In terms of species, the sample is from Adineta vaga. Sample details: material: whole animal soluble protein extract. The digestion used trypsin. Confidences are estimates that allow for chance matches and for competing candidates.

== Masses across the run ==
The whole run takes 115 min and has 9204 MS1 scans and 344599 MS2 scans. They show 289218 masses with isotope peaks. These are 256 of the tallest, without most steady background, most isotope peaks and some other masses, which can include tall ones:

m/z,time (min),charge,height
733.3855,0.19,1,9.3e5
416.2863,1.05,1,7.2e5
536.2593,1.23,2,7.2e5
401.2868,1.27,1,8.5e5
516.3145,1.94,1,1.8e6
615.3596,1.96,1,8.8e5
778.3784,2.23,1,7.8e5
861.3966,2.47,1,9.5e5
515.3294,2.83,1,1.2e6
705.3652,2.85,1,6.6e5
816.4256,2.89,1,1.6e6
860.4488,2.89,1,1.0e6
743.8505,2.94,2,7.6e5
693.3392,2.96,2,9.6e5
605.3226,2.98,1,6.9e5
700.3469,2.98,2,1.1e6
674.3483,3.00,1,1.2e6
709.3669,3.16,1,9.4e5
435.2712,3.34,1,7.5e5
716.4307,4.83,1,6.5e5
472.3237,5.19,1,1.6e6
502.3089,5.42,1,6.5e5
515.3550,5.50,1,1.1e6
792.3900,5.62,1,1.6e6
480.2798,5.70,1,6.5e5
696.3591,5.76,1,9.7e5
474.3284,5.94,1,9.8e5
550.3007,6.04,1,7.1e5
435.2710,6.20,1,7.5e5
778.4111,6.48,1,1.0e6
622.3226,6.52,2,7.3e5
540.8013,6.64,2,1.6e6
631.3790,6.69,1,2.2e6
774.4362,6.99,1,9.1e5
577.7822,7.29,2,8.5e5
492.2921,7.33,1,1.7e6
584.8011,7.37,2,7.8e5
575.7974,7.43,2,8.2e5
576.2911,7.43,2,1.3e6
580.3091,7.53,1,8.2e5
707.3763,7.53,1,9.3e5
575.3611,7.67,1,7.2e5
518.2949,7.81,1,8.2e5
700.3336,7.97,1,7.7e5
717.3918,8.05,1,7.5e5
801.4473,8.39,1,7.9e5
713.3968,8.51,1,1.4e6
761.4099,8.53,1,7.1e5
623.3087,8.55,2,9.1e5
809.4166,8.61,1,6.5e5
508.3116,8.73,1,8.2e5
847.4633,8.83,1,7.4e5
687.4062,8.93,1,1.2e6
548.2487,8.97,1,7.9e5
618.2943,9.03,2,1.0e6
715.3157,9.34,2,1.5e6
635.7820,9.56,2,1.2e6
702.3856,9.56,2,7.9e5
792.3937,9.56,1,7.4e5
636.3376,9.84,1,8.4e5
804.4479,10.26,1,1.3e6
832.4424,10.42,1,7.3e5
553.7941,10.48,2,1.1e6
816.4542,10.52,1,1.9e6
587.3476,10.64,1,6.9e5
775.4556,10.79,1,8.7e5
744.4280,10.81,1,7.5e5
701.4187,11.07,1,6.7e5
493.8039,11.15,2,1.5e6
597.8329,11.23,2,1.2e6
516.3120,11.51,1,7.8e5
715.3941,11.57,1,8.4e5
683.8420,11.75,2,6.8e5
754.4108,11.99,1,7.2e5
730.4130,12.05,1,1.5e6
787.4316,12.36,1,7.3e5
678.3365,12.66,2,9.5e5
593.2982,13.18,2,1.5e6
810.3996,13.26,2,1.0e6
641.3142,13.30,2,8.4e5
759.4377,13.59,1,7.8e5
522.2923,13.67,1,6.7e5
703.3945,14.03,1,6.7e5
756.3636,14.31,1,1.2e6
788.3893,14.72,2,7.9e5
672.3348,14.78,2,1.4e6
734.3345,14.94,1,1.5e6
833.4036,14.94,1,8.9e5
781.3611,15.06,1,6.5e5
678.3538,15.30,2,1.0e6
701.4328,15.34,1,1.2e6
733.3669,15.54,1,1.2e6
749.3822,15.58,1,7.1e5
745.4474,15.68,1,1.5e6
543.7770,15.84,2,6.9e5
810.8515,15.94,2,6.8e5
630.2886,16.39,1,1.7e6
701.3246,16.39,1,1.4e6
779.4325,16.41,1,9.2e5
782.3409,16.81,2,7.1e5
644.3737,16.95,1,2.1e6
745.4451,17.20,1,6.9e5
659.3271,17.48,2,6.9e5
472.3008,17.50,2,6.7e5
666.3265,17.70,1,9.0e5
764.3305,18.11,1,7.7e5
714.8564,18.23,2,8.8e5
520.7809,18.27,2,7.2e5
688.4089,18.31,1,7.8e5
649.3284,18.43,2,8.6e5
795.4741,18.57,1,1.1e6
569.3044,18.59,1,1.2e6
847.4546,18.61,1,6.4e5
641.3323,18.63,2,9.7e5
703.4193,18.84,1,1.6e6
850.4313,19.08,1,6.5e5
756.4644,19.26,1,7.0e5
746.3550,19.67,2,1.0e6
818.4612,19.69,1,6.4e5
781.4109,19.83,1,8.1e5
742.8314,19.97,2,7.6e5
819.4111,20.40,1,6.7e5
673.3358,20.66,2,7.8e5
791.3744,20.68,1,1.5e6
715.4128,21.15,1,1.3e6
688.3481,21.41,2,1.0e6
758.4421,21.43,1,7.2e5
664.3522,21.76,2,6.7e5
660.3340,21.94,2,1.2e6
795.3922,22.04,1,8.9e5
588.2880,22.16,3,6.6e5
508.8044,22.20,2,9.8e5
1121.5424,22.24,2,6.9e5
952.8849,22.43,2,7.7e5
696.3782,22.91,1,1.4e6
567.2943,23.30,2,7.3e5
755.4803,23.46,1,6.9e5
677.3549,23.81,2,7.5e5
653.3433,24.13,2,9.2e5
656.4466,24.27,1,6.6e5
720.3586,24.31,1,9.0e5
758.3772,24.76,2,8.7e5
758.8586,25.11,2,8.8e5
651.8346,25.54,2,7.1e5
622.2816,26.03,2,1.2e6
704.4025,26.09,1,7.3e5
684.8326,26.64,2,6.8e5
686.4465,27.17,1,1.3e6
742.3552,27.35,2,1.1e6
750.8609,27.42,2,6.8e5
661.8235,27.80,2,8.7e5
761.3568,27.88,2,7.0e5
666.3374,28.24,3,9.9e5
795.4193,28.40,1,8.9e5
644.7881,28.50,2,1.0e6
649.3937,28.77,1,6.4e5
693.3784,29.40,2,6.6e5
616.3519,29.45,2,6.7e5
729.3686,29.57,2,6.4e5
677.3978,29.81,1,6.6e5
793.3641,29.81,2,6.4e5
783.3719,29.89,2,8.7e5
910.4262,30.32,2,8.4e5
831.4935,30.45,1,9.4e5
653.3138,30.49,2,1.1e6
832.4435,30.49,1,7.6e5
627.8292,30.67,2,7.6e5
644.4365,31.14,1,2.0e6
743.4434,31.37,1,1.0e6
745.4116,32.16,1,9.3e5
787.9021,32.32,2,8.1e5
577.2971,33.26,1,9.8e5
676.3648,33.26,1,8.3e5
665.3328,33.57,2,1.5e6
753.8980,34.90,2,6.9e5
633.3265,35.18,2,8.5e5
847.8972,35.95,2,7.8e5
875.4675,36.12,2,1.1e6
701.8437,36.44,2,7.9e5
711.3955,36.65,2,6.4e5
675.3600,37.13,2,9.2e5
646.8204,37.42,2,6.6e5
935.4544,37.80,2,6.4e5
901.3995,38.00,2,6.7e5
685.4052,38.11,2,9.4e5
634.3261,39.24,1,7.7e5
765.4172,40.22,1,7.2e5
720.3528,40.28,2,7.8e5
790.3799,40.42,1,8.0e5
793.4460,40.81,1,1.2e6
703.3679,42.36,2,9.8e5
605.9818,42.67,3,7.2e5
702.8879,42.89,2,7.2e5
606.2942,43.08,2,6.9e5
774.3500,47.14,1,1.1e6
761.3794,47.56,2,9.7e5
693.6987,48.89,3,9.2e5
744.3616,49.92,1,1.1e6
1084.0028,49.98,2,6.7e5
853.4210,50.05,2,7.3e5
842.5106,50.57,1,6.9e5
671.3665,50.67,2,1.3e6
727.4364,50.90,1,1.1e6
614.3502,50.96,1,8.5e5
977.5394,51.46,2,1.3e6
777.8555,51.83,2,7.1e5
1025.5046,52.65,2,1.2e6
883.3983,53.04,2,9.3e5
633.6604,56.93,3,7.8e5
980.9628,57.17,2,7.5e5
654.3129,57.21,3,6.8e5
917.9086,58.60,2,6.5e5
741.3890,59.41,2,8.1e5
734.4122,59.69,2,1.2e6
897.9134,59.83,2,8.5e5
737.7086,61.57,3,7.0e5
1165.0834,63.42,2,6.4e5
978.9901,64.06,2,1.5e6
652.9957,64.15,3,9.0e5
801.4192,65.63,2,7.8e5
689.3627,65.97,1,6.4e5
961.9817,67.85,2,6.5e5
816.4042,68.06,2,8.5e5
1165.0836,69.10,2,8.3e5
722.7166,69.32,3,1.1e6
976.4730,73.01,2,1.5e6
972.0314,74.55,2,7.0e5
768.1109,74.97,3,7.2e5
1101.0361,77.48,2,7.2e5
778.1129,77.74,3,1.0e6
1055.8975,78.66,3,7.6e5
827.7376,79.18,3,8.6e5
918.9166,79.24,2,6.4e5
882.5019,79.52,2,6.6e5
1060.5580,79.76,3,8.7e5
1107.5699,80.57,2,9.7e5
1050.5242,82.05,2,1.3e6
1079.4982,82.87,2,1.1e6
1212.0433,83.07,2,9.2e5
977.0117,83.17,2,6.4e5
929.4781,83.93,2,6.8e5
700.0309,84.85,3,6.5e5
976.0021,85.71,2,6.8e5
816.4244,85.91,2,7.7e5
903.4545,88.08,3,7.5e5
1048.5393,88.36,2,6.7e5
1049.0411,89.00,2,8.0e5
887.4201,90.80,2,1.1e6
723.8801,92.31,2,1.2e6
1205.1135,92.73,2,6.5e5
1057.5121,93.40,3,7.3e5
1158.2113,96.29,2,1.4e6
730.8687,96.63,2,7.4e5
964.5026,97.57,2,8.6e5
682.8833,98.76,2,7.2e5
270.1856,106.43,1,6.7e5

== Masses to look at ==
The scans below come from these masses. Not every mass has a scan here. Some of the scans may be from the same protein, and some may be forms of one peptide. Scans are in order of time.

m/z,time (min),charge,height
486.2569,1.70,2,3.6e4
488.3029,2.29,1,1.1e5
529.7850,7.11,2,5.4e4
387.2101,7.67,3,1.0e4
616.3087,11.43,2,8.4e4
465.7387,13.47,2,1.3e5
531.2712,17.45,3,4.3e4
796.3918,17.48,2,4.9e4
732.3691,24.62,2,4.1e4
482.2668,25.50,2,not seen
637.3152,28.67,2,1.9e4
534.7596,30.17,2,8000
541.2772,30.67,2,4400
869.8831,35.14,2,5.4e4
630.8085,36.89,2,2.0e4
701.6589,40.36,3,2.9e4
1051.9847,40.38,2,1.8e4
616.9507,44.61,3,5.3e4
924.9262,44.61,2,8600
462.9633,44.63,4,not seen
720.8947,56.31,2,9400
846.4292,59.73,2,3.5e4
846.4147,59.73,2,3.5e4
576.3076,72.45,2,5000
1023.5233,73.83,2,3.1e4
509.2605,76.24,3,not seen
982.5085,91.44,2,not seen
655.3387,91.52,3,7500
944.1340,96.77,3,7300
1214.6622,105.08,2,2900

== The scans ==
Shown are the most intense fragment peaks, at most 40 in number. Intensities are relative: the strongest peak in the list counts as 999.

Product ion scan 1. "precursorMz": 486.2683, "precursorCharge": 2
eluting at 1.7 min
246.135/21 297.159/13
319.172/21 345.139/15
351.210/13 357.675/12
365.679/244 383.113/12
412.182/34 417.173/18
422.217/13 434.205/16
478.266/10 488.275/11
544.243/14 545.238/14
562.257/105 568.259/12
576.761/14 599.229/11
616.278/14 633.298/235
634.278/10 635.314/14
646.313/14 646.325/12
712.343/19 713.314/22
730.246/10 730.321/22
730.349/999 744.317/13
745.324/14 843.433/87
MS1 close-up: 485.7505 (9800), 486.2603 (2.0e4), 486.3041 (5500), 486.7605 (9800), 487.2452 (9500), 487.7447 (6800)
What each peak is: 297.159 = int PAQ; 319.172 = y3; 365.679 = y7^2; 412.182 = int PAQD; 417.173 = y4-NH3; 422.217 = y8^2; 434.205 = y4; 544.243 = y5-H2O; 545.238 = y5-NH3; 562.257 = y5; 633.298 = y6; 712.343 = y7-H2O; 713.314 = y7-NH3; 730.349 = y7; 843.433 = y8
Proposed peptide: KIPAQDGSR 99%
Protein: Tr-type G domain-containing protein (XAT740_LOCUS59018, A0A816GB00, Adineta ricciae)

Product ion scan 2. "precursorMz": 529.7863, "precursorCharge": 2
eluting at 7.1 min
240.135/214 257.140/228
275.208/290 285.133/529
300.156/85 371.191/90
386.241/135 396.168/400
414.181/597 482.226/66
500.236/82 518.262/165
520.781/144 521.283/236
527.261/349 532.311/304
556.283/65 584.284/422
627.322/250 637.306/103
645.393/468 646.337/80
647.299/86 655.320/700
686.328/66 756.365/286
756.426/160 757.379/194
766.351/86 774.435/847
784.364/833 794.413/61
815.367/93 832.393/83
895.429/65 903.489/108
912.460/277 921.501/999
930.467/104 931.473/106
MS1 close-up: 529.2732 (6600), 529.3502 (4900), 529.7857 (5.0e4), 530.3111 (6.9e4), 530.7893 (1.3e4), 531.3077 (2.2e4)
What each peak is: 257.140 = a2; 275.208 = y2; 285.133 = b2; 300.156 = int ELG; 371.191 = int ELGA; 386.241 = y3-H2O; 396.168 = b3-H2O; 414.181 = b3; 520.781 = parent-H2O^2; 527.261 = b4; 532.311 = y5; 584.284 = b5; 627.322 = a6; 637.306 = b6-H2O; 645.393 = y6; 655.320 = b6; 756.365 = a7; 756.426 = y7-H2O; 766.351 = b7-H2O; 774.435 = y7; 784.364 = b7; 895.429 = b8-NH3; 903.489 = y8-H2O; 912.460 = b8; 921.501 = y8
Proposed peptide: HFELGAEKK 99%
Protein: Mothers against decapentaplegic homolog (EDS130_LOCUS30515, A0A815DD95, Adineta ricciae)

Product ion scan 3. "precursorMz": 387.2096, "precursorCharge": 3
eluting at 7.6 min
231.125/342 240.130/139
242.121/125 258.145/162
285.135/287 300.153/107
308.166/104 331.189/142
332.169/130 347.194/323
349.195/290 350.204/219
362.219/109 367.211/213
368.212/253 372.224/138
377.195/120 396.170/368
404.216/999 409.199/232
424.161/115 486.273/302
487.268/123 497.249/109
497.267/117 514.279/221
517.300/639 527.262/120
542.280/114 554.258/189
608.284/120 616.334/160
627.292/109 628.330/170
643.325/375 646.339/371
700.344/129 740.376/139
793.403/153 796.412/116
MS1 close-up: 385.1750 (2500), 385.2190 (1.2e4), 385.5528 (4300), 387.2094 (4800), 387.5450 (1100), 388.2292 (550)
What each peak is: 258.145 = y2-H2O; 285.135 = int HF; 347.194 = y3; 349.195 = b3-H2O; 367.211 = b3; 404.216 = y4; 497.249 = b4-NH3; 514.279 = b4; 517.300 = y5; 527.262 = int HFEL; 628.330 = y6-H2O; 643.325 = b5; 646.339 = y6; 793.403 = y7; 796.412 = b7-NH3
Proposed peptide: TKHFELGAEK 99%
Protein: Mothers against decapentaplegic homolog (EDS130_LOCUS30515, A0A815DD95, Adineta ricciae)

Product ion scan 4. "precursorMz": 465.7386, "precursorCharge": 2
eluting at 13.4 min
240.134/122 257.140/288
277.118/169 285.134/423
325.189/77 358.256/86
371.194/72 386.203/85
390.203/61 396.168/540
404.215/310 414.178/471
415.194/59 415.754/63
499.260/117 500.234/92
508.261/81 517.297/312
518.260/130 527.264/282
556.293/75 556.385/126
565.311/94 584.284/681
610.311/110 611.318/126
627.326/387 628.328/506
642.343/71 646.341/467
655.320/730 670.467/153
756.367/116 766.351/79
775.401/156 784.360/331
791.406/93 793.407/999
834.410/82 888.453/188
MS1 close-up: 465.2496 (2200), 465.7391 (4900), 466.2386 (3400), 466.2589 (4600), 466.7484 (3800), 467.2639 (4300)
Compared with scan 2, this peptide measures about 128.10 Da lighter. Recurring here: that scan's b2, b3, b4, b5, b6 and b7. Shifted by that mass: scan 2's y5 to 404.215 (y4 here), y6 to 517.297 (y5 here), y7 to 646.341 (y6 here), y8 to 793.407 (y7 here).
What each peak is: 257.140 = a2; 277.118 = int FE; 285.134 = b2; 371.194 = int ELGA; 386.203 = y4-H2O; 390.203 = int FEL; 396.168 = b3-H2O; 404.215 = y4; 414.178 = b3; 517.297 = y5; 527.264 = b4; 584.284 = b5; 627.326 = a6; 628.328 = y6-H2O; 646.341 = y6; 655.320 = b6; 756.367 = a7; 766.351 = b7-H2O; 775.401 = y7-H2O; 784.360 = b7; 793.407 = y7
Proposed peptide: HFELGAEK 99%
Protein: Mothers against decapentaplegic homolog (EDS130_LOCUS30515, A0A815DD95, Adineta ricciae)

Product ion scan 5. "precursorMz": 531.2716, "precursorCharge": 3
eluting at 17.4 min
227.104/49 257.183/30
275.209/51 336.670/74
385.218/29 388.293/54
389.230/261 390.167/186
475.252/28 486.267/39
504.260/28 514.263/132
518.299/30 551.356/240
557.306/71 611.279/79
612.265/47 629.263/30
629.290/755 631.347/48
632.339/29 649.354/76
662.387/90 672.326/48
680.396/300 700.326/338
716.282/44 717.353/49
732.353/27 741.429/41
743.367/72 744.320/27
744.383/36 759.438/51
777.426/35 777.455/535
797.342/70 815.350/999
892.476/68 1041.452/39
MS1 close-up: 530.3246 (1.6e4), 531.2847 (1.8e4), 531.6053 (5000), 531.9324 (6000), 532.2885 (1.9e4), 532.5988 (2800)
What each peak is: 227.104 = int PE; 275.209 = y2; 385.218 = b3; 388.293 = y3; 389.230 = y6^2; 390.167 = int PEY; 486.267 = a4; 514.263 = b4; 551.356 = y4; 611.279 = b5-H2O; 612.265 = b5-NH3; 629.290 = b5; 631.347 = int PEYLK; 662.387 = y5-H2O; 680.396 = y5; 700.326 = b6; 759.438 = y6-H2O; 777.455 = y6; 797.342 = b7-H2O; 815.350 = b7; 892.476 = y7; 1041.452 = b9
Proposed peptide: VREEDADPEYLKK 99%
Protein: Srp40 C-terminal domain-containing protein (XAT740_LOCUS33301, A0A815K1U3, Adineta ricciae)

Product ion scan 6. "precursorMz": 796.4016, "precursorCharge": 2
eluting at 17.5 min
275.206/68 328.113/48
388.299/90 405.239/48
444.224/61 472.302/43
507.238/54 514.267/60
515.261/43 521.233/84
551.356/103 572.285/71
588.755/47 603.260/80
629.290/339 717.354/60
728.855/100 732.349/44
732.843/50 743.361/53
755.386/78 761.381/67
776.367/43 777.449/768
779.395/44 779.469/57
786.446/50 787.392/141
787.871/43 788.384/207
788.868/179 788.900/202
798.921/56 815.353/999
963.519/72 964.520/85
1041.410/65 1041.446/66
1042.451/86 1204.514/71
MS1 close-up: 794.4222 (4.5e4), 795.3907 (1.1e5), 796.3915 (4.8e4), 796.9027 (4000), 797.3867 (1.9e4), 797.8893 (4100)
Same neutral mass as scan 5, in a different charge state and at about the same time. Recurring here: scan 5's b4, b5, b7, b9, y2, y3, y4 and y6.
What each peak is: 275.206 = y2; 388.299 = y3; 514.267 = b4; 521.233 = b9^2; 551.356 = y4; 629.290 = b5; 777.449 = y6; 787.392 = parent-H2O^2; 815.353 = b7; 963.519 = y8; 964.520 = y8 isotope; 1041.446 = b9; 1204.514 = b10
Proposed peptide: VREEDADPEYLKK 99%
Protein: Srp40 C-terminal domain-containing protein (XAT740_LOCUS33301, A0A815K1U3, Adineta ricciae)

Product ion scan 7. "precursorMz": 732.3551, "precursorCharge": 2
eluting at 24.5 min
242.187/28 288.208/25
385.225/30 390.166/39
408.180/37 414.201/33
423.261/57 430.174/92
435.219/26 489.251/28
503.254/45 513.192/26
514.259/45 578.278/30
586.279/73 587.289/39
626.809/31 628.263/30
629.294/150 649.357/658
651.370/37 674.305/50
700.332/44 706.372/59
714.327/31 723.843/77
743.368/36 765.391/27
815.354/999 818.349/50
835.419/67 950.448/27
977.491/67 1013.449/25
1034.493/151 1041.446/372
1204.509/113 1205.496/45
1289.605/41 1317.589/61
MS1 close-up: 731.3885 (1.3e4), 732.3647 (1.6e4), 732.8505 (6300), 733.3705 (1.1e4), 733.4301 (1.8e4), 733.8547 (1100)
Against scan 6, this peptide measures about 128.09 Da lighter. Recurring here: that scan's b4, b5, b7, b9 and b10. Moved by the same mass: that scan's y4 to 423.261 (y3 here), y6 to 649.357 (y5 here), y8 to 835.419 (y7 here).
What each peak is: 242.187 = y2-H2O; 385.225 = b3; 390.166 = int PEY; 408.180 = b7^2; 423.261 = y3; 503.254 = int PEYL; 514.259 = b4; 629.294 = b5; 649.357 = y5; 674.305 = y11-NH3^2; 700.332 = b6; 723.843 = parent-NH3^2; 815.354 = b7; 835.419 = y7; 950.448 = y8; 1013.449 = a9; 1041.446 = b9; 1204.509 = b10; 1289.605 = a11; 1317.589 = b11
Proposed peptide: VREEDADPEYLK 99%
Protein: Srp40 C-terminal domain-containing protein (XAT740_LOCUS33301, A0A815K1U3, Adineta ricciae)

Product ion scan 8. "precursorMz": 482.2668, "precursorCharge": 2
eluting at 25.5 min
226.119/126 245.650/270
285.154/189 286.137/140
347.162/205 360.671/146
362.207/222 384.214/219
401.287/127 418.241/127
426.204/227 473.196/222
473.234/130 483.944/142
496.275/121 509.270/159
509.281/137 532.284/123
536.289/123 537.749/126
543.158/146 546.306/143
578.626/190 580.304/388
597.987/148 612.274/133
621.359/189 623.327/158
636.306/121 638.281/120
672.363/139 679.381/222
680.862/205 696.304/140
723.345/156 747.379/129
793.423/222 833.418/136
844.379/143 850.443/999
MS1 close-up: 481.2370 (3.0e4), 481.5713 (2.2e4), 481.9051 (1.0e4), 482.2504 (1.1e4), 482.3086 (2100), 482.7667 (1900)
What each peak is: 285.154 = b3; 362.207 = y4; 509.270 = y5; 580.304 = y6; 679.381 = y7; 793.423 = y8; 833.418 = y9-NH3; 850.443 = y9
Proposed peptide: LGNVAFASGK 99%
Protein: Tr-type G domain-containing protein (XAT740_LOCUS59018, A0A816GB00, Adineta ricciae)

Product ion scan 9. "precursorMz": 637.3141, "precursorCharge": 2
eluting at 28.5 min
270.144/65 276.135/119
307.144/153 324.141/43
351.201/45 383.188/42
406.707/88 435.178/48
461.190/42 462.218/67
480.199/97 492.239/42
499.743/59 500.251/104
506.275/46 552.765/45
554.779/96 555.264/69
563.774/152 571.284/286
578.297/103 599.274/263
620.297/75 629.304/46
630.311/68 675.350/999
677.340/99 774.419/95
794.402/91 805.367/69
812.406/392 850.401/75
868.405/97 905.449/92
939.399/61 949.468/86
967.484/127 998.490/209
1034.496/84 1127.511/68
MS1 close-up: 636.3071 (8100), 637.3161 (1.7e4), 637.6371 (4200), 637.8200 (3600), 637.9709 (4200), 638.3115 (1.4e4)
What each peak is: 270.144 = int PAT; 276.135 = b2; 307.144 = y2; 406.707 = y7^2; 462.218 = b3; 492.239 = int WHPA; 499.743 = y8^2; 554.779 = y9-H2O^2; 555.264 = b9-H2O^2; 563.774 = y9^2; 578.297 = y5; 599.274 = b4; 675.350 = y6; 794.402 = y7-H2O; 812.406 = y7; 850.401 = b7-H2O; 868.405 = b7; 949.468 = b8-H2O; 967.484 = b8; 998.490 = y8; 1127.511 = b9
Proposed peptide: FQWHPATVC(cam)K 99%
Protein: Mothers against decapentaplegic homolog (EDS130_LOCUS30515, A0A815DD95, Adineta ricciae)

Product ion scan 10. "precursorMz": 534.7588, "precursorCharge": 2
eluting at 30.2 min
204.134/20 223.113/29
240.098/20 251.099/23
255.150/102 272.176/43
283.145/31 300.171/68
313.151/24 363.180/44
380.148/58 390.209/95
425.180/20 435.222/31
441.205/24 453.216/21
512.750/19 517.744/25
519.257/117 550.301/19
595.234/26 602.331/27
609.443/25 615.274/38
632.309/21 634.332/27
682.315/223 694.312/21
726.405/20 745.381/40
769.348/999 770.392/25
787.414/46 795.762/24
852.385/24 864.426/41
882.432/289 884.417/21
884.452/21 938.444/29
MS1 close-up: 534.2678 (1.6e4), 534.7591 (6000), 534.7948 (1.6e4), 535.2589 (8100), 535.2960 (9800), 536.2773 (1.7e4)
What each peak is: 272.176 = a2; 300.171 = b2; 380.148 = int SYE; 390.209 = y3; 519.257 = y4; 682.315 = y5; 769.348 = y6; 864.426 = y7-H2O; 882.432 = y7
Proposed peptide: WLSYEQSR 99%
Protein: Tr-type G domain-containing protein (XAT740_LOCUS59018, A0A816GB00, Adineta ricciae)

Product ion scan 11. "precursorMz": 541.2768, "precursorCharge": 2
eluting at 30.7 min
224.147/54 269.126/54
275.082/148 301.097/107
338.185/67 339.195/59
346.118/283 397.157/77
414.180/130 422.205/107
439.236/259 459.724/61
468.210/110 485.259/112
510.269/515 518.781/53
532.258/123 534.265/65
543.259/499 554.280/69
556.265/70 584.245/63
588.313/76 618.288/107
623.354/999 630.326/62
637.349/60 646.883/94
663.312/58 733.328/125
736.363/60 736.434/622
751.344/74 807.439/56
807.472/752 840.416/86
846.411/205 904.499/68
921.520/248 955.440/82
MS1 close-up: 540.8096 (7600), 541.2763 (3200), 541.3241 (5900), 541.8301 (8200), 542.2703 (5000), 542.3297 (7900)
What each peak is: 275.082 = b2; 338.185 = y2; 346.118 = b3; 422.205 = y3-NH3; 439.236 = y3; 510.269 = y4; 554.280 = b5-H2O; 623.354 = y5; 736.434 = y6; 807.472 = y7; 904.499 = y8-NH3; 921.520 = y8
Proposed peptide: C(cam)NALIATYR 99%
Protein: Tr-type G domain-containing protein (XAT740_LOCUS59018, A0A816GB00, Adineta ricciae)

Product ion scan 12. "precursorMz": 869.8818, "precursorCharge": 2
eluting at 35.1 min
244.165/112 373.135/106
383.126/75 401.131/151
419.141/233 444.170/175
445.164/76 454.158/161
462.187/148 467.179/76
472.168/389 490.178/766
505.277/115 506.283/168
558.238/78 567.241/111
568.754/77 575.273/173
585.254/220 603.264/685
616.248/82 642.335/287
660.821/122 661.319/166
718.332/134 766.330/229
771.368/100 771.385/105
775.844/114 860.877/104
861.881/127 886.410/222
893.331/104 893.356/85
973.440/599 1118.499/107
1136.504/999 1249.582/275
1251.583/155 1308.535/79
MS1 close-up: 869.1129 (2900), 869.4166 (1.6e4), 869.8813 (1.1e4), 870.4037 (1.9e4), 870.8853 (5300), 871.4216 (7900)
What each peak is: 244.165 = y2; 401.131 = b4-H2O; 419.141 = b4; 462.187 = a5; 472.168 = b5-H2O; 490.178 = b5; 505.277 = y4; 568.754 = y9^2; 575.273 = a6; 585.254 = b6-H2O; 603.264 = b6; 642.335 = y5; 660.821 = y11^2; 661.319 = y11^2 isotope; 718.332 = y12^2; 766.330 = b7; 771.385 = y6; 775.844 = y13^2; 860.877 = parent-H2O^2; 886.410 = y7; 973.440 = y8; 1118.499 = y9-H2O; 1136.504 = y9; 1249.582 = y10
Proposed peptide: STDDAIYSDEHFNPK 99%
Protein: Tr-type G domain-containing protein (XAT740_LOCUS59018, A0A816GB00, Adineta ricciae)

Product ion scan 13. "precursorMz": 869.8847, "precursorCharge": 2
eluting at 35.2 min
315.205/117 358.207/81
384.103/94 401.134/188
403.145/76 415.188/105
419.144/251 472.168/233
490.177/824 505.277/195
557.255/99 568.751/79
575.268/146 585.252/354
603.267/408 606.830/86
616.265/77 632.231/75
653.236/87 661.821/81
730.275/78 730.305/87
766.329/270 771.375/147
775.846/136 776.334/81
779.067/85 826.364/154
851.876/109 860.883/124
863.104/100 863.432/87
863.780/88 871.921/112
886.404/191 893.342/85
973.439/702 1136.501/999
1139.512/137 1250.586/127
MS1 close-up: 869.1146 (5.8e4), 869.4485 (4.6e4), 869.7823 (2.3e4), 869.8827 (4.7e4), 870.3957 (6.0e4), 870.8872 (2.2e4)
The same precursor as scan 12 and at about the same time. Shared peaks include scan 12's b7, y4, y6, y7, y8, y9, y9^2 and y13^2.
What each peak is: 358.207 = y3; 401.134 = b4-H2O; 403.145 = int TDDA; 419.144 = b4; 472.168 = b5-H2O; 490.177 = b5; 505.277 = y4; 568.751 = y9^2; 575.268 = a6; 585.252 = b6-H2O; 603.267 = b6; 766.329 = b7; 771.375 = y6; 775.846 = y13^2; 826.364 = y14^2; 860.883 = parent-H2O^2; 886.404 = y7; 973.439 = y8; 1136.501 = y9
Proposed peptide: STDDAIYSDEHFNPK 99%
Protein: Tr-type G domain-containing protein (XAT740_LOCUS59018, A0A816GB00, Adineta ricciae)

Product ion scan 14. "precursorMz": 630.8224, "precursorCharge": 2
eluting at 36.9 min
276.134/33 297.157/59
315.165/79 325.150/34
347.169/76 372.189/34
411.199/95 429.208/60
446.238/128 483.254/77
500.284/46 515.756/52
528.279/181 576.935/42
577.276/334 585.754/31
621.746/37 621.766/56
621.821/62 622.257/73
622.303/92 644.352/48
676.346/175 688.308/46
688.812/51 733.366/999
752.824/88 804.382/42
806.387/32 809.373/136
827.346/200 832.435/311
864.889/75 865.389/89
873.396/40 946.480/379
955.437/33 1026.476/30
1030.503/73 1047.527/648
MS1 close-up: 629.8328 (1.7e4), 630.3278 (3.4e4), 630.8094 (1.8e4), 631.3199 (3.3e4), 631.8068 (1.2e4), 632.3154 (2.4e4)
What each peak is: 297.157 = b3-H2O; 315.165 = b3; 347.169 = y3; 372.189 = int TNVG; 411.199 = b4-H2O; 429.208 = b4; 446.238 = y4; 500.284 = a5; 515.756 = y10-NH3^2; 528.279 = b5; 577.276 = y5; 621.821 = parent-H2O^2; 622.303 = parent-NH3^2; 676.346 = y6; 733.366 = y7; 832.435 = y8; 946.480 = y9; 1030.503 = y10-NH3; 1047.527 = y10
Proposed peptide: NVTNVGVMVGDR 99%
Protein: a variant or close relative of Tr-type G domain-containing protein (XAT740_LOCUS59018, A0A816GB00, Adineta ricciae)

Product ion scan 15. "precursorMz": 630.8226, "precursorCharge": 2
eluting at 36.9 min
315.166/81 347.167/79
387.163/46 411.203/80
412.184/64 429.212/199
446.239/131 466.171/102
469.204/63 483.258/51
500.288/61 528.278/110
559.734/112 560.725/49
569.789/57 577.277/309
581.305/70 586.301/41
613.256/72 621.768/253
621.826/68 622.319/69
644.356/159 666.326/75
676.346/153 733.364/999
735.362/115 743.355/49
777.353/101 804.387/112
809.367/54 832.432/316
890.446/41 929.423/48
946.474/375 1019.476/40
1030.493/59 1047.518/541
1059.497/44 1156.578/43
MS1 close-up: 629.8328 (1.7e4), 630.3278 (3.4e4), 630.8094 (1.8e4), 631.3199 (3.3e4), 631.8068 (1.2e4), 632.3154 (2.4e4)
Same precursor as scan 14 and at about the same time. The peaks in common include scan 14's y3, y4, y5, y6, y7, y8, y9 and y10.
What each peak is: 315.166 = b3; 347.167 = y3; 411.203 = b4-H2O; 412.184 = b4-NH3; 429.212 = b4; 446.239 = y4; 528.278 = b5; 577.277 = y5; 621.826 = parent-H2O^2; 622.319 = parent-NH3^2; 676.346 = y6; 733.364 = y7; 832.432 = y8; 946.474 = y9; 1030.493 = y10-NH3; 1047.518 = y10
Proposed peptide: NVTNVGVMVGDR 99%
Protein: a variant or close relative of Tr-type G domain-containing protein (XAT740_LOCUS59018, A0A816GB00, Adineta ricciae)

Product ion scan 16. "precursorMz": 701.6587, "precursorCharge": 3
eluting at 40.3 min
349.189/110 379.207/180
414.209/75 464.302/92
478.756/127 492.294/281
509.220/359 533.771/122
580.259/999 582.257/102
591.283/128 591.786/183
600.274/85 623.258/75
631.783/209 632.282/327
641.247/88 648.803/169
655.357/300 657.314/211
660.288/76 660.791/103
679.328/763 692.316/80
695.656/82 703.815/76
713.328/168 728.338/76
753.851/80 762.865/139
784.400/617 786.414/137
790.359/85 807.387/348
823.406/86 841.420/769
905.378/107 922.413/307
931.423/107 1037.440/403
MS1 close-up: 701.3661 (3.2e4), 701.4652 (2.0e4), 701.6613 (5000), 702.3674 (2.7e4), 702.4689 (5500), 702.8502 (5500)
What each peak is: 349.189 = y3; 379.207 = b3; 464.302 = a4; 492.294 = b4; 509.220 = y4; 533.771 = b9^2; 580.259 = y5; 591.283 = b10^2; 591.786 = b10^2 isotope; 631.783 = y11^2; 648.803 = b11^2; 655.357 = b5; 660.288 = y12^2; 660.791 = y12^2 isotope; 679.328 = y6; 695.656 = parent-H2O^3; 703.815 = b12-H2O^2; 753.851 = b13-NH3^2; 784.400 = b6; 790.359 = y7-NH3; 807.387 = y7; 823.406 = b7-H2O; 841.420 = b7; 905.378 = y8-NH3; 922.413 = y8; 931.423 = y16^2; 1037.440 = y9
Proposed peptide: IQHLYEGPQDDQVAC(cam)AMK 99%
Protein: Tr-type G domain-containing protein (XAT740_LOCUS59018, A0A816GB00, Adineta ricciae)

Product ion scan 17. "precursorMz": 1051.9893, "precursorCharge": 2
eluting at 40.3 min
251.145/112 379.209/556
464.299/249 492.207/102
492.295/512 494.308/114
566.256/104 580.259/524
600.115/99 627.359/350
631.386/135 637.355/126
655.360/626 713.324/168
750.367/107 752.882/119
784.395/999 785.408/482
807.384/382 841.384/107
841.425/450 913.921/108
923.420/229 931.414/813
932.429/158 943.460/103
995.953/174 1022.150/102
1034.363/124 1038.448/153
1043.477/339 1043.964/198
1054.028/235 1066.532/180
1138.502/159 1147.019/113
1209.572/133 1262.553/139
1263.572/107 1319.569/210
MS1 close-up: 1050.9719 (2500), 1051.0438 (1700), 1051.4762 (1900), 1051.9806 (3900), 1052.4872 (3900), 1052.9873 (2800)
The same neutral mass as scan 16, at another charge and at about the same time. Shared peaks include that scan's b3, b4, b5, b6, b7, y5, y7 and y16^2.
What each peak is: 379.209 = b3; 464.299 = a4; 492.295 = b4; 580.259 = y5; 627.359 = a5; 655.360 = b5; 784.395 = b6; 807.384 = y7; 841.425 = b7; 931.414 = y16^2; 1043.477 = parent-NH3^2; 1066.532 = b9; 1262.553 = y11; 1319.569 = y12
Proposed peptide: IQHLYEGPQDDQVAC(cam)AMK 99%
Protein: Tr-type G domain-containing protein (XAT740_LOCUS59018, A0A816GB00, Adineta ricciae)

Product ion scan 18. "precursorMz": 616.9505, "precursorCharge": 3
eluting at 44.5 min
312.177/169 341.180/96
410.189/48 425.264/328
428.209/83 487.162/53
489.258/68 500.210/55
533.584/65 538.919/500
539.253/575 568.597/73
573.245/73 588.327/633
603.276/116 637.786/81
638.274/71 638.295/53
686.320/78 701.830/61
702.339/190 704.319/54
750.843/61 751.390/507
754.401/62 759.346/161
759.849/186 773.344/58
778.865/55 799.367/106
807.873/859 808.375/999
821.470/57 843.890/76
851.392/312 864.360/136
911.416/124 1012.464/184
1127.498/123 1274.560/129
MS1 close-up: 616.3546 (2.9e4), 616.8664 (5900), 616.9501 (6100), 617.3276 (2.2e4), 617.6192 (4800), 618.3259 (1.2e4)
What each peak is: 312.177 = y2; 341.180 = int PDK; 410.189 = b7-H2O^2; 425.264 = y3; 487.162 = int C(cam)YY; 538.919 = y12^3; 539.253 = y12^3 isotope; 588.327 = y4; 603.276 = int PDKFD; 637.786 = y9^2; 701.830 = y10^2; 750.843 = y11-NH3^2; 751.390 = y5; 759.346 = y11^2; 759.849 = y11^2 isotope; 799.367 = y12-NH3^2; 807.873 = y12^2; 808.375 = y12^2 isotope; 851.392 = y13^2; 911.416 = y6; 1012.464 = y7; 1127.498 = y8; 1274.560 = y9
Proposed peptide: FSPDKFDTC(cam)YYIHR 99%
Protein: Uncharacterized protein (XAT740_LOCUS57882, A0A816FVB5, Adineta ricciae)

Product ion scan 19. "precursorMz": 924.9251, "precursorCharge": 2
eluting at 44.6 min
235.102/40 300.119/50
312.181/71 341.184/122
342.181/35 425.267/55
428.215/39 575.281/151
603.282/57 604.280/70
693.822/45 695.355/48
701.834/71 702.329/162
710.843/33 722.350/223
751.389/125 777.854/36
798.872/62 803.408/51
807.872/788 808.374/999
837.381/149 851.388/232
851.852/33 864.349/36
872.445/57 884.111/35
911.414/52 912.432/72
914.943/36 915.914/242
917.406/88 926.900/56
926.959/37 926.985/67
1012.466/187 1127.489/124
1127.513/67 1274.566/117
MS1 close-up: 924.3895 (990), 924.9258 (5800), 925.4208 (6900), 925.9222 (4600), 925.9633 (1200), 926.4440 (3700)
The same neutral mass as scan 18, at another charge and at about the same time. The peaks in common include scan 18's y5, y6, y7, y8, y9, y10^2, y12^2 and y13^2.
What each peak is: 300.119 = int SPD; 312.181 = y2; 341.184 = int PDK; 425.267 = y3; 428.215 = int SPDK; 575.281 = b5; 603.282 = int PDKFD; 701.834 = y10^2; 722.350 = b6; 751.389 = y5; 798.872 = y12-H2O^2; 807.872 = y12^2; 808.374 = y12^2 isotope; 837.381 = b7; 851.388 = y13^2; 911.414 = y6; 915.914 = parent-H2O^2; 1012.466 = y7; 1127.489 = y8; 1274.566 = y9
Proposed peptide: FSPDKFDTC(cam)YYIHR 99%
Protein: Uncharacterized protein (XAT740_LOCUS57882, A0A816FVB5, Adineta ricciae)

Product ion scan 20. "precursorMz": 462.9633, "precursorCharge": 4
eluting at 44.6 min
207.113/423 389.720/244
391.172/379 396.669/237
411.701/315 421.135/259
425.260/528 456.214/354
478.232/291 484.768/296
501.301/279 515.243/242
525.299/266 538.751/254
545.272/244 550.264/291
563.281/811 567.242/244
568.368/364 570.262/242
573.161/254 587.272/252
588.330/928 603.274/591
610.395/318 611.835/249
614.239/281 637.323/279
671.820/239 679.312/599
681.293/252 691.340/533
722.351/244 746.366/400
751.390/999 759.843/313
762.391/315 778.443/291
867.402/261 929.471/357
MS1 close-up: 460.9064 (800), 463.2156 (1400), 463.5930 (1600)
Same neutral mass as scan 18, at another charge and at about the same time. The peaks in common include scan 18's y3, y4 and y5.
What each peak is: 207.113 = a2; 425.260 = y3; 456.214 = y6^2; 588.330 = y4; 603.274 = int PDKFD; 722.351 = b6; 751.390 = y5
Proposed peptide: FSPDKFDTC(cam)YYIHR 90%
Protein: Uncharacterized protein (XAT740_LOCUS57882, A0A816FVB5, Adineta ricciae)

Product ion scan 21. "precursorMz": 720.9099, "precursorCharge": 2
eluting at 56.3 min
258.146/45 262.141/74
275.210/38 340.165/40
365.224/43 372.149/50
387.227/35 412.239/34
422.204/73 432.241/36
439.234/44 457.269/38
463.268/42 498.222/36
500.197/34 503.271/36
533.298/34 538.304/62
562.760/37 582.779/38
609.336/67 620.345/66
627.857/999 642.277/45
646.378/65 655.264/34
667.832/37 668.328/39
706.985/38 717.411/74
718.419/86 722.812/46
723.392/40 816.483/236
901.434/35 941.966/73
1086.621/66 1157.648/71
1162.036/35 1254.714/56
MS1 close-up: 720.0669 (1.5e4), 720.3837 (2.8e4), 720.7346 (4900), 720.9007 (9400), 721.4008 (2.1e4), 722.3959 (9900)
What each peak is: 262.141 = y2; 340.165 = int PAGN; 432.241 = y4; 439.234 = int PAGNV; 533.298 = y5; 627.857 = y13^2; 646.378 = y6; 717.411 = y7; 816.483 = y8; 1086.621 = y11; 1157.648 = y12; 1254.714 = y13
Proposed peptide: SVPAGNVVALTGIDK 99%
Protein: Tr-type G domain-containing protein (XAT740_LOCUS59018, A0A816GB00, Adineta ricciae)

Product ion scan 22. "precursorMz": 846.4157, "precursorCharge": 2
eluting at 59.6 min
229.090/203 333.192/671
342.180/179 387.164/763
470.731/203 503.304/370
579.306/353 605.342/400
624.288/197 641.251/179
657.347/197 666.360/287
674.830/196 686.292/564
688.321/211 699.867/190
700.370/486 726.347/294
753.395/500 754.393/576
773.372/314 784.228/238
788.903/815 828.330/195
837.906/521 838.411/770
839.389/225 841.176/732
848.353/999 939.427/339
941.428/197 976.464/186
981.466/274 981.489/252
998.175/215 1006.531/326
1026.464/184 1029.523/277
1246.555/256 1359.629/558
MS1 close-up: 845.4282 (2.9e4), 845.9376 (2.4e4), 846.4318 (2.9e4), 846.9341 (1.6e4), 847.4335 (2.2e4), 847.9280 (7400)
What each peak is: 333.192 = y2; 387.164 = b3; 503.304 = y4; 666.360 = y5; 686.292 = b6; 753.395 = y6; 773.372 = b14^2; 788.903 = y14^2; 837.906 = parent-NH3^2; 838.411 = parent-NH3^2 isotope; 939.427 = b9; 1006.531 = y9; 1026.464 = b10; 1246.555 = b12; 1359.629 = b13
Proposed peptide: DRDPAMGPVSYGLWK 99%
Protein: Uncharacterized protein (XAT740_LOCUS57882, A0A816FVB5, Adineta ricciae)

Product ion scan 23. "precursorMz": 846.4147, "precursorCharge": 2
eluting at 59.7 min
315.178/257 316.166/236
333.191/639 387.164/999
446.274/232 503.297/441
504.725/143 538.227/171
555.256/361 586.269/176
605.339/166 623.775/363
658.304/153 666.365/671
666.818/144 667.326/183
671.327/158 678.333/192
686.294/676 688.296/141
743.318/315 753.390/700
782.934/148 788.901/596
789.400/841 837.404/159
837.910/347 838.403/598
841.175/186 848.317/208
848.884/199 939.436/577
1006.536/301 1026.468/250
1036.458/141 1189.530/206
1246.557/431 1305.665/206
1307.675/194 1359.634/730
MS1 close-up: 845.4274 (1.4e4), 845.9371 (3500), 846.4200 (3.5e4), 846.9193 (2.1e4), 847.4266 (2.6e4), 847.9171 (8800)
The same precursor as scan 22 and at about the same time. Shared peaks include scan 22's b12, b13, y2, y4, y5, y6, y9 and y14^2.
What each peak is: 316.166 = y2-NH3; 333.191 = y2; 387.164 = b3; 446.274 = y3; 503.297 = y4; 504.725 = b10-H2O^2; 538.227 = b5-NH3; 555.256 = b5; 586.269 = b11-H2O^2; 623.775 = b12^2; 666.365 = y5; 671.327 = b13-H2O^2; 686.294 = b6; 743.318 = b7; 753.390 = y6; 788.901 = y14^2; 789.400 = y14^2 isotope; 837.404 = parent-H2O^2; 837.910 = parent-NH3^2; 939.436 = b9; 1006.536 = y9; 1026.468 = b10; 1189.530 = b11; 1246.557 = b12; 1305.665 = y12; 1359.634 = b13
Proposed peptide: DRDPAMGPVSYGLWK 99%
Protein: Uncharacterized protein (XAT740_LOCUS57882, A0A816FVB5, Adineta ricciae)

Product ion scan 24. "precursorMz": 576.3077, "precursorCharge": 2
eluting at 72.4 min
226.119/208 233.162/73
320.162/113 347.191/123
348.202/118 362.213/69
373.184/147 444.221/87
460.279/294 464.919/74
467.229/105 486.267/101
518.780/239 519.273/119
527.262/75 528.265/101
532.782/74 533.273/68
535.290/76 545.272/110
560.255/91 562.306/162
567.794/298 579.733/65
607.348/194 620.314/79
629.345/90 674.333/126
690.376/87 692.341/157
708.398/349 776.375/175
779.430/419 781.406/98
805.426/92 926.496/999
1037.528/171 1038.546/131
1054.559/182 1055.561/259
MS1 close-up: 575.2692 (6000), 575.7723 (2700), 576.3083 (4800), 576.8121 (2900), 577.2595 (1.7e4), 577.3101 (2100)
What each peak is: 226.119 = b2; 320.162 = int FAT; 347.191 = y3; 373.184 = b3; 444.221 = b4; 460.279 = y4; 467.229 = int FATF; 518.780 = y9-H2O^2; 519.273 = y9-NH3^2; 527.262 = b5-H2O; 545.272 = b5; 567.794 = parent-NH3^2; 607.348 = y5; 674.333 = b6-H2O; 690.376 = y6-H2O; 692.341 = b6; 708.398 = y6; 779.430 = y7; 805.426 = b7; 926.496 = y8; 1037.528 = y9-NH3; 1054.559 = y9
Proposed peptide: PQFATFLAEK 99%
Protein: Tr-type G domain-containing protein (XAT740_LOCUS59018, A0A816GB00, Adineta ricciae)

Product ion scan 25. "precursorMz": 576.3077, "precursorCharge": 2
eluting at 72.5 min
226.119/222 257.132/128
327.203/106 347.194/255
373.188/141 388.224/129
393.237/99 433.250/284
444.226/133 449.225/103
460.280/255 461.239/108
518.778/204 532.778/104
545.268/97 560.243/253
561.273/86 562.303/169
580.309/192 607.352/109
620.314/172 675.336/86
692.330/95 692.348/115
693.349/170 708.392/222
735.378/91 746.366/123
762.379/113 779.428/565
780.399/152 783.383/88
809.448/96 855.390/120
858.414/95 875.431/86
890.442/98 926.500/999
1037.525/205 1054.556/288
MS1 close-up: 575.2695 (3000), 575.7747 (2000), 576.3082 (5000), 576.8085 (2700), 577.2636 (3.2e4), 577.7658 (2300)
Same precursor as scan 24 and at about the same time. Shared peaks include that scan's b6, y3, y4, y5, y6, y7, y8 and y9.
What each peak is: 226.119 = b2; 347.194 = y3; 373.188 = b3; 444.226 = b4; 460.280 = y4; 461.239 = int FLAE; 518.778 = y9-H2O^2; 545.268 = b5; 607.352 = y5; 692.348 = b6; 708.392 = y6; 779.428 = y7; 926.500 = y8; 1037.525 = y9-NH3; 1054.556 = y9
Proposed peptide: PQFATFLAEK 99%
Protein: Tr-type G domain-containing protein (XAT740_LOCUS59018, A0A816GB00, Adineta ricciae)

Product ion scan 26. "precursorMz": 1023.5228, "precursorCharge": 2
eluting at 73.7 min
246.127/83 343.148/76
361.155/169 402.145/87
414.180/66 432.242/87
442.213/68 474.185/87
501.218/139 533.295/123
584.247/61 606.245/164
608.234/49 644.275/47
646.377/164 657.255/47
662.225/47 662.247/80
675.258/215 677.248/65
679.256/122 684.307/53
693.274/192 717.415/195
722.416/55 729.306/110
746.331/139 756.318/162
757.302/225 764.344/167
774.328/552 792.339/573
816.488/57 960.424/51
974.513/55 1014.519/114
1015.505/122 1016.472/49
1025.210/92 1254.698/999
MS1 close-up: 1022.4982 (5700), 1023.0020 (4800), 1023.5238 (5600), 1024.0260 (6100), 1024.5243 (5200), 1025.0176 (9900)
Relative to scan 21, this peptide measures about 605.23 Da heavier. Shared peaks include that scan's y4, y5, y6, y7, y8 and y13.
What each peak is: 246.127 = a2; 343.148 = b3-H2O; 361.155 = b3; 432.242 = y4; 533.295 = y5; 606.245 = b5; 646.377 = y6; 675.258 = b6-H2O; 693.274 = b6; 717.415 = y7; 764.344 = a7; 774.328 = b7-H2O; 792.339 = b7; 816.488 = y8; 960.424 = b9; 1014.519 = parent-H2O^2; 1254.698 = y13
Proposed peptide: C(cam)ISM(cam)GSVPAGNVVALTGIDK 60%; else none of these 40%
Protein: Tr-type G domain-containing protein (XAT740_LOCUS59018, A0A816GB00, Adineta ricciae), if the peptide is right

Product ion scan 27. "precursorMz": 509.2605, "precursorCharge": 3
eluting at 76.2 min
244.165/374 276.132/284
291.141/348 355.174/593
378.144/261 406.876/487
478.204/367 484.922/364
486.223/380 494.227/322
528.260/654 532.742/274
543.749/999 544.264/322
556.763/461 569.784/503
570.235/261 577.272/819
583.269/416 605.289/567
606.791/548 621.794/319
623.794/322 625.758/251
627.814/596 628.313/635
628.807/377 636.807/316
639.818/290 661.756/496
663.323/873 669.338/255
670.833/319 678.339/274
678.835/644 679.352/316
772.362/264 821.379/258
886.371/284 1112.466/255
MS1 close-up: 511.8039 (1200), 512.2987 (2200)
What each peak is: no ion series assigned
Proposed peptide: no confident match

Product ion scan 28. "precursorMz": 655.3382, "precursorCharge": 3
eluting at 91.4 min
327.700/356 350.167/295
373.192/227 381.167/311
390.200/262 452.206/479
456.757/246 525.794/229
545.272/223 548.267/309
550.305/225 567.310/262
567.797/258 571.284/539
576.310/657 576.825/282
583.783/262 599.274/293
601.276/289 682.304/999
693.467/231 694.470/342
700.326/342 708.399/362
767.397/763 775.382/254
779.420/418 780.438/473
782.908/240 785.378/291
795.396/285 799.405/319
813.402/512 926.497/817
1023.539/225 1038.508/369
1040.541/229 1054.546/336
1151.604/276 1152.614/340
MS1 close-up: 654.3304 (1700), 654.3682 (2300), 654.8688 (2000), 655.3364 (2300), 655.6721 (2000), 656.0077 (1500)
Relative to scan 24, the neutral mass is about 812.39 Da heavier. The peaks in common include scan 24's y6, y7, y8 and y9. Moved by the same mass: scan 24's b2 to 1038.508 (b9 here).
What each peak is: 381.167 = b3; 452.206 = b4; 545.272 = int PQFAT; 567.310 = y10-H2O^2; 567.797 = y10-NH3^2; 576.310 = y10^2; 599.274 = b5; 682.304 = b6-H2O; 700.326 = b6; 708.399 = y6; 779.420 = y7; 795.396 = b7-H2O; 813.402 = b7; 926.497 = y8; 1038.508 = b9; 1054.546 = y9; 1151.604 = y10; 1152.614 = y10 isotope
Proposed peptide: HGWAFTIPQFATFLAEK 99%
Protein: Tr-type G domain-containing protein (XAT740_LOCUS59018, A0A816GB00, Adineta ricciae)

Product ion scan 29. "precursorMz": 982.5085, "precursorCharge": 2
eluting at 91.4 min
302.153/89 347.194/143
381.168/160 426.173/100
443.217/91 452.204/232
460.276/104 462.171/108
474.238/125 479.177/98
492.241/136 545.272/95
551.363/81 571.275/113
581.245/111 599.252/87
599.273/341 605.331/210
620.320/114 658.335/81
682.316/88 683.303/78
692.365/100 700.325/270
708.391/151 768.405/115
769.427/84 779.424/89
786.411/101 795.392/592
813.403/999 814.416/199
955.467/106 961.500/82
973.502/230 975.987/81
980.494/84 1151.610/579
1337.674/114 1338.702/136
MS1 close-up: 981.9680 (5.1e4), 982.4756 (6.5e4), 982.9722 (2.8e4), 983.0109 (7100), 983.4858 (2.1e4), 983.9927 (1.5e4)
The same neutral mass as scan 28, in a different charge state and at about the same time. The peaks in common include scan 28's b3, b4, b5, b6, b7, y6, y7 and y10.
What each peak is: 347.194 = y3; 381.168 = b3; 452.204 = b4; 460.276 = y4; 545.272 = int PQFAT; 571.275 = a5; 599.273 = b5; 682.316 = b6-H2O; 700.325 = b6; 708.391 = y6; 779.424 = y7; 795.392 = b7-H2O; 813.403 = b7; 973.502 = parent-H2O^2; 1151.610 = y10
Proposed peptide: HGWAFTIPQFATFLAEK 99%
Protein: Tr-type G domain-containing protein (XAT740_LOCUS59018, A0A816GB00, Adineta ricciae)

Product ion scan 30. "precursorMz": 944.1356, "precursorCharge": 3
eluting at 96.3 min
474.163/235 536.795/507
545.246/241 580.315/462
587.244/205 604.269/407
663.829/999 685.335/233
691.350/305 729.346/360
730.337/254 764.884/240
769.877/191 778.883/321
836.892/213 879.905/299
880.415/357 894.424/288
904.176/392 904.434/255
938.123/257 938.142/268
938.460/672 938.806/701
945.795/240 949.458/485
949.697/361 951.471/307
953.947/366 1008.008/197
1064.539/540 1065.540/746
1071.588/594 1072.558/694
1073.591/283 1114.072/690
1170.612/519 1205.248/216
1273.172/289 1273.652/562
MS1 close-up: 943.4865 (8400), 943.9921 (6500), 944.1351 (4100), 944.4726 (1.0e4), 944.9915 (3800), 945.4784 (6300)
What each peak is: 474.163 = b5-NH3; 587.244 = b6-NH3; 604.269 = b6; 685.335 = b7-H2O; 894.424 = y17^2; 938.142 = parent-H2O^3; 938.460 = parent-NH3^3; 949.458 = b18^2; 1064.539 = y20^2; 1114.072 = y21^2; 1170.612 = y22^2
Proposed peptide: DGNGFLVNLIDSPGHVDFSSEVTAALR 60%; else none of these 40%
Protein: Tr-type G domain-containing protein (XAT740_LOCUS59018, A0A816GB00, Adineta ricciae), if the peptide is right

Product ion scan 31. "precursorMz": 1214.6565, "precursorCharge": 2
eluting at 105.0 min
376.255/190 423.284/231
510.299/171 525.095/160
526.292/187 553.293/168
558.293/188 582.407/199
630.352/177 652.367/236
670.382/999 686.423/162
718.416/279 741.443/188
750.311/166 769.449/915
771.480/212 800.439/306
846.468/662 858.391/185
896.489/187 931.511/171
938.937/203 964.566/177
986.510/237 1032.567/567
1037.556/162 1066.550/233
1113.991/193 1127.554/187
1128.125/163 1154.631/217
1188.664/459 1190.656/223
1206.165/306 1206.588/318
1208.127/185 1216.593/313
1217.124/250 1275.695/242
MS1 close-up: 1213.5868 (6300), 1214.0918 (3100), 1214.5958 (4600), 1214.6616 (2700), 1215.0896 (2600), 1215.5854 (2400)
What each peak is: 652.367 = b7-H2O; 670.382 = b7; 718.416 = y6; 769.449 = b8; 846.468 = y7; 1032.567 = y9; 1188.664 = y11; 1206.165 = parent-NH3^2; 1275.695 = y12
Proposed peptide: VTDGALLVVDAVSGVSVQTETVLR 90%
Protein: Tr-type G domain-containing protein (XAT740_LOCUS59018, A0A816GB00, Adineta ricciae)

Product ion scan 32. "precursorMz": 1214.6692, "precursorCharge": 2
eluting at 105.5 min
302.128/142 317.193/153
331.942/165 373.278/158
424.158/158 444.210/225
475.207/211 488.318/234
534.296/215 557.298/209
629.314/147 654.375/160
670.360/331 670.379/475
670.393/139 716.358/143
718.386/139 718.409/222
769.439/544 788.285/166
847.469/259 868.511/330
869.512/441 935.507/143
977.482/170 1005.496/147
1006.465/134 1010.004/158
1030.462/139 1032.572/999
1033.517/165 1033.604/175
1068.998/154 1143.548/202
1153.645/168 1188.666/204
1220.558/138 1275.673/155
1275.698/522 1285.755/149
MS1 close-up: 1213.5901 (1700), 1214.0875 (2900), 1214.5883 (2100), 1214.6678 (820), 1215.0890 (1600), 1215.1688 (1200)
Same precursor as scan 31. The peaks in common include that scan's b7, b8, y6, y9, y11 and y12.
What each peak is: 444.210 = b5; 488.318 = y4; 557.298 = b6; 670.379 = b7; 718.409 = y6; 769.439 = b8; 868.511 = b9; 1032.572 = y9; 1153.645 = b12; 1188.666 = y11; 1275.698 = y12
Proposed peptide: VTDGALLVVDAVSGVSVQTETVLR 90%
Protein: Tr-type G domain-containing protein (XAT740_LOCUS59018, A0A816GB00, Adineta ricciae)

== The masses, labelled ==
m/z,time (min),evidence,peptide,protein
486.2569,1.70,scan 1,KIPAQDGSR,Tr-type G domain-containing protein (A0A816GB00)
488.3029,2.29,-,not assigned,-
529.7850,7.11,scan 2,HFELGAEKK,Mothers against decapentaplegic homolog (A0A815DD95)
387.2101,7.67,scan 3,TKHFELGAEK,Mothers against decapentaplegic homolog (A0A815DD95)
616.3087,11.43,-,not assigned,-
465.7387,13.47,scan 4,HFELGAEK,Mothers against decapentaplegic homolog (A0A815DD95)
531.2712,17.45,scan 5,VREEDADPEYLKK,Srp40 C-terminal domain-containing protein (A0A815K1U3)
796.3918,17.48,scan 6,VREEDADPEYLKK,Srp40 C-terminal domain-containing protein (A0A815K1U3)
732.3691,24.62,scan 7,VREEDADPEYLK,Srp40 C-terminal domain-containing protein (A0A815K1U3)
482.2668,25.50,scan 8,LGNVAFASGK,Tr-type G domain-containing protein (A0A816GB00)
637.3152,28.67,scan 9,FQWHPATVC(cam)K,Mothers against decapentaplegic homolog (A0A815DD95)
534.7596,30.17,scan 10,WLSYEQSR,Tr-type G domain-containing protein (A0A816GB00)
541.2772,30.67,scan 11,C(cam)NALIATYR,Tr-type G domain-containing protein (A0A816GB00)
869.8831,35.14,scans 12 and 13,STDDAIYSDEHFNPK,Tr-type G domain-containing protein (A0A816GB00)
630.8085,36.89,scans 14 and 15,NVTNVGVMVGDR,a variant or close relative of Tr-type G domain-containing protein (A0A816GB00)
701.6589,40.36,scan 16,IQHLYEGPQDDQVAC(cam)AMK,Tr-type G domain-containing protein (A0A816GB00)
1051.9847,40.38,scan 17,IQHLYEGPQDDQVAC(cam)AMK,Tr-type G domain-containing protein (A0A816GB00)
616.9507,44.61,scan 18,FSPDKFDTC(cam)YYIHR,Uncharacterized protein (A0A816FVB5)
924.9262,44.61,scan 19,FSPDKFDTC(cam)YYIHR,Uncharacterized protein (A0A816FVB5)
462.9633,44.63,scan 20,FSPDKFDTC(cam)YYIHR,Uncharacterized protein (A0A816FVB5)
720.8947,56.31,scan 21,SVPAGNVVALTGIDK,Tr-type G domain-containing protein (A0A816GB00)
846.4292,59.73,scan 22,DRDPAMGPVSYGLWK,Uncharacterized protein (A0A816FVB5)
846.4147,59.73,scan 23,DRDPAMGPVSYGLWK,Uncharacterized protein (A0A816FVB5)
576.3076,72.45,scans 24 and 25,PQFATFLAEK,Tr-type G domain-containing protein (A0A816GB00)
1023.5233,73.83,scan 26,C(cam)ISM(cam)GSVPAGNVVALTGIDK (uncertain),"Tr-type G domain-containing protein (A0A816GB00), if the peptide is right"
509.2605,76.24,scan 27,not assigned,-
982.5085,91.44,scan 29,HGWAFTIPQFATFLAEK,Tr-type G domain-containing protein (A0A816GB00)
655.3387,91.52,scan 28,HGWAFTIPQFATFLAEK,Tr-type G domain-containing protein (A0A816GB00)
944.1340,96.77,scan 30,DGNGFLVNLIDSPGHVDFSSEVTAALR (uncertain),"Tr-type G domain-containing protein (A0A816GB00), if the peptide is right"
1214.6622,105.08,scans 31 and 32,VTDGALLVVDAVSGVSVQTETVLR,Tr-type G domain-containing protein (A0A816GB00)

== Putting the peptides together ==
- Scans 1, 8, 10, 11, 12, 13, 14, 15, 16, 17, 21, 24, 25, 28, 29, 31 and 32: 11 peptides of Tr-type G domain-containing protein (XAT740_LOCUS59018, A0A816GB00, Adineta ricciae) or of its close relatives. Scans 26 and 30 may belong here too.
- Scans 2, 3, 4 and 9: 4 peptides of Mothers against decapentaplegic homolog (EDS130_LOCUS30515, A0A815DD95, Adineta ricciae). These scans cover residues 404-413 and 602-612 of its 620 residues.
- Scans 5, 6 and 7: 2 peptides of Srp40 C-terminal domain-containing protein (XAT740_LOCUS33301, A0A815K1U3, Adineta ricciae). These scans cover residues 1321-1333 of its 1397 residues.
- Scans 18, 19, 20, 22 and 23: 2 peptides of Uncharacterized protein (XAT740_LOCUS57882, A0A816FVB5, Adineta ricciae). These scans cover residues 38-52 and 85-98 of its 282 residues.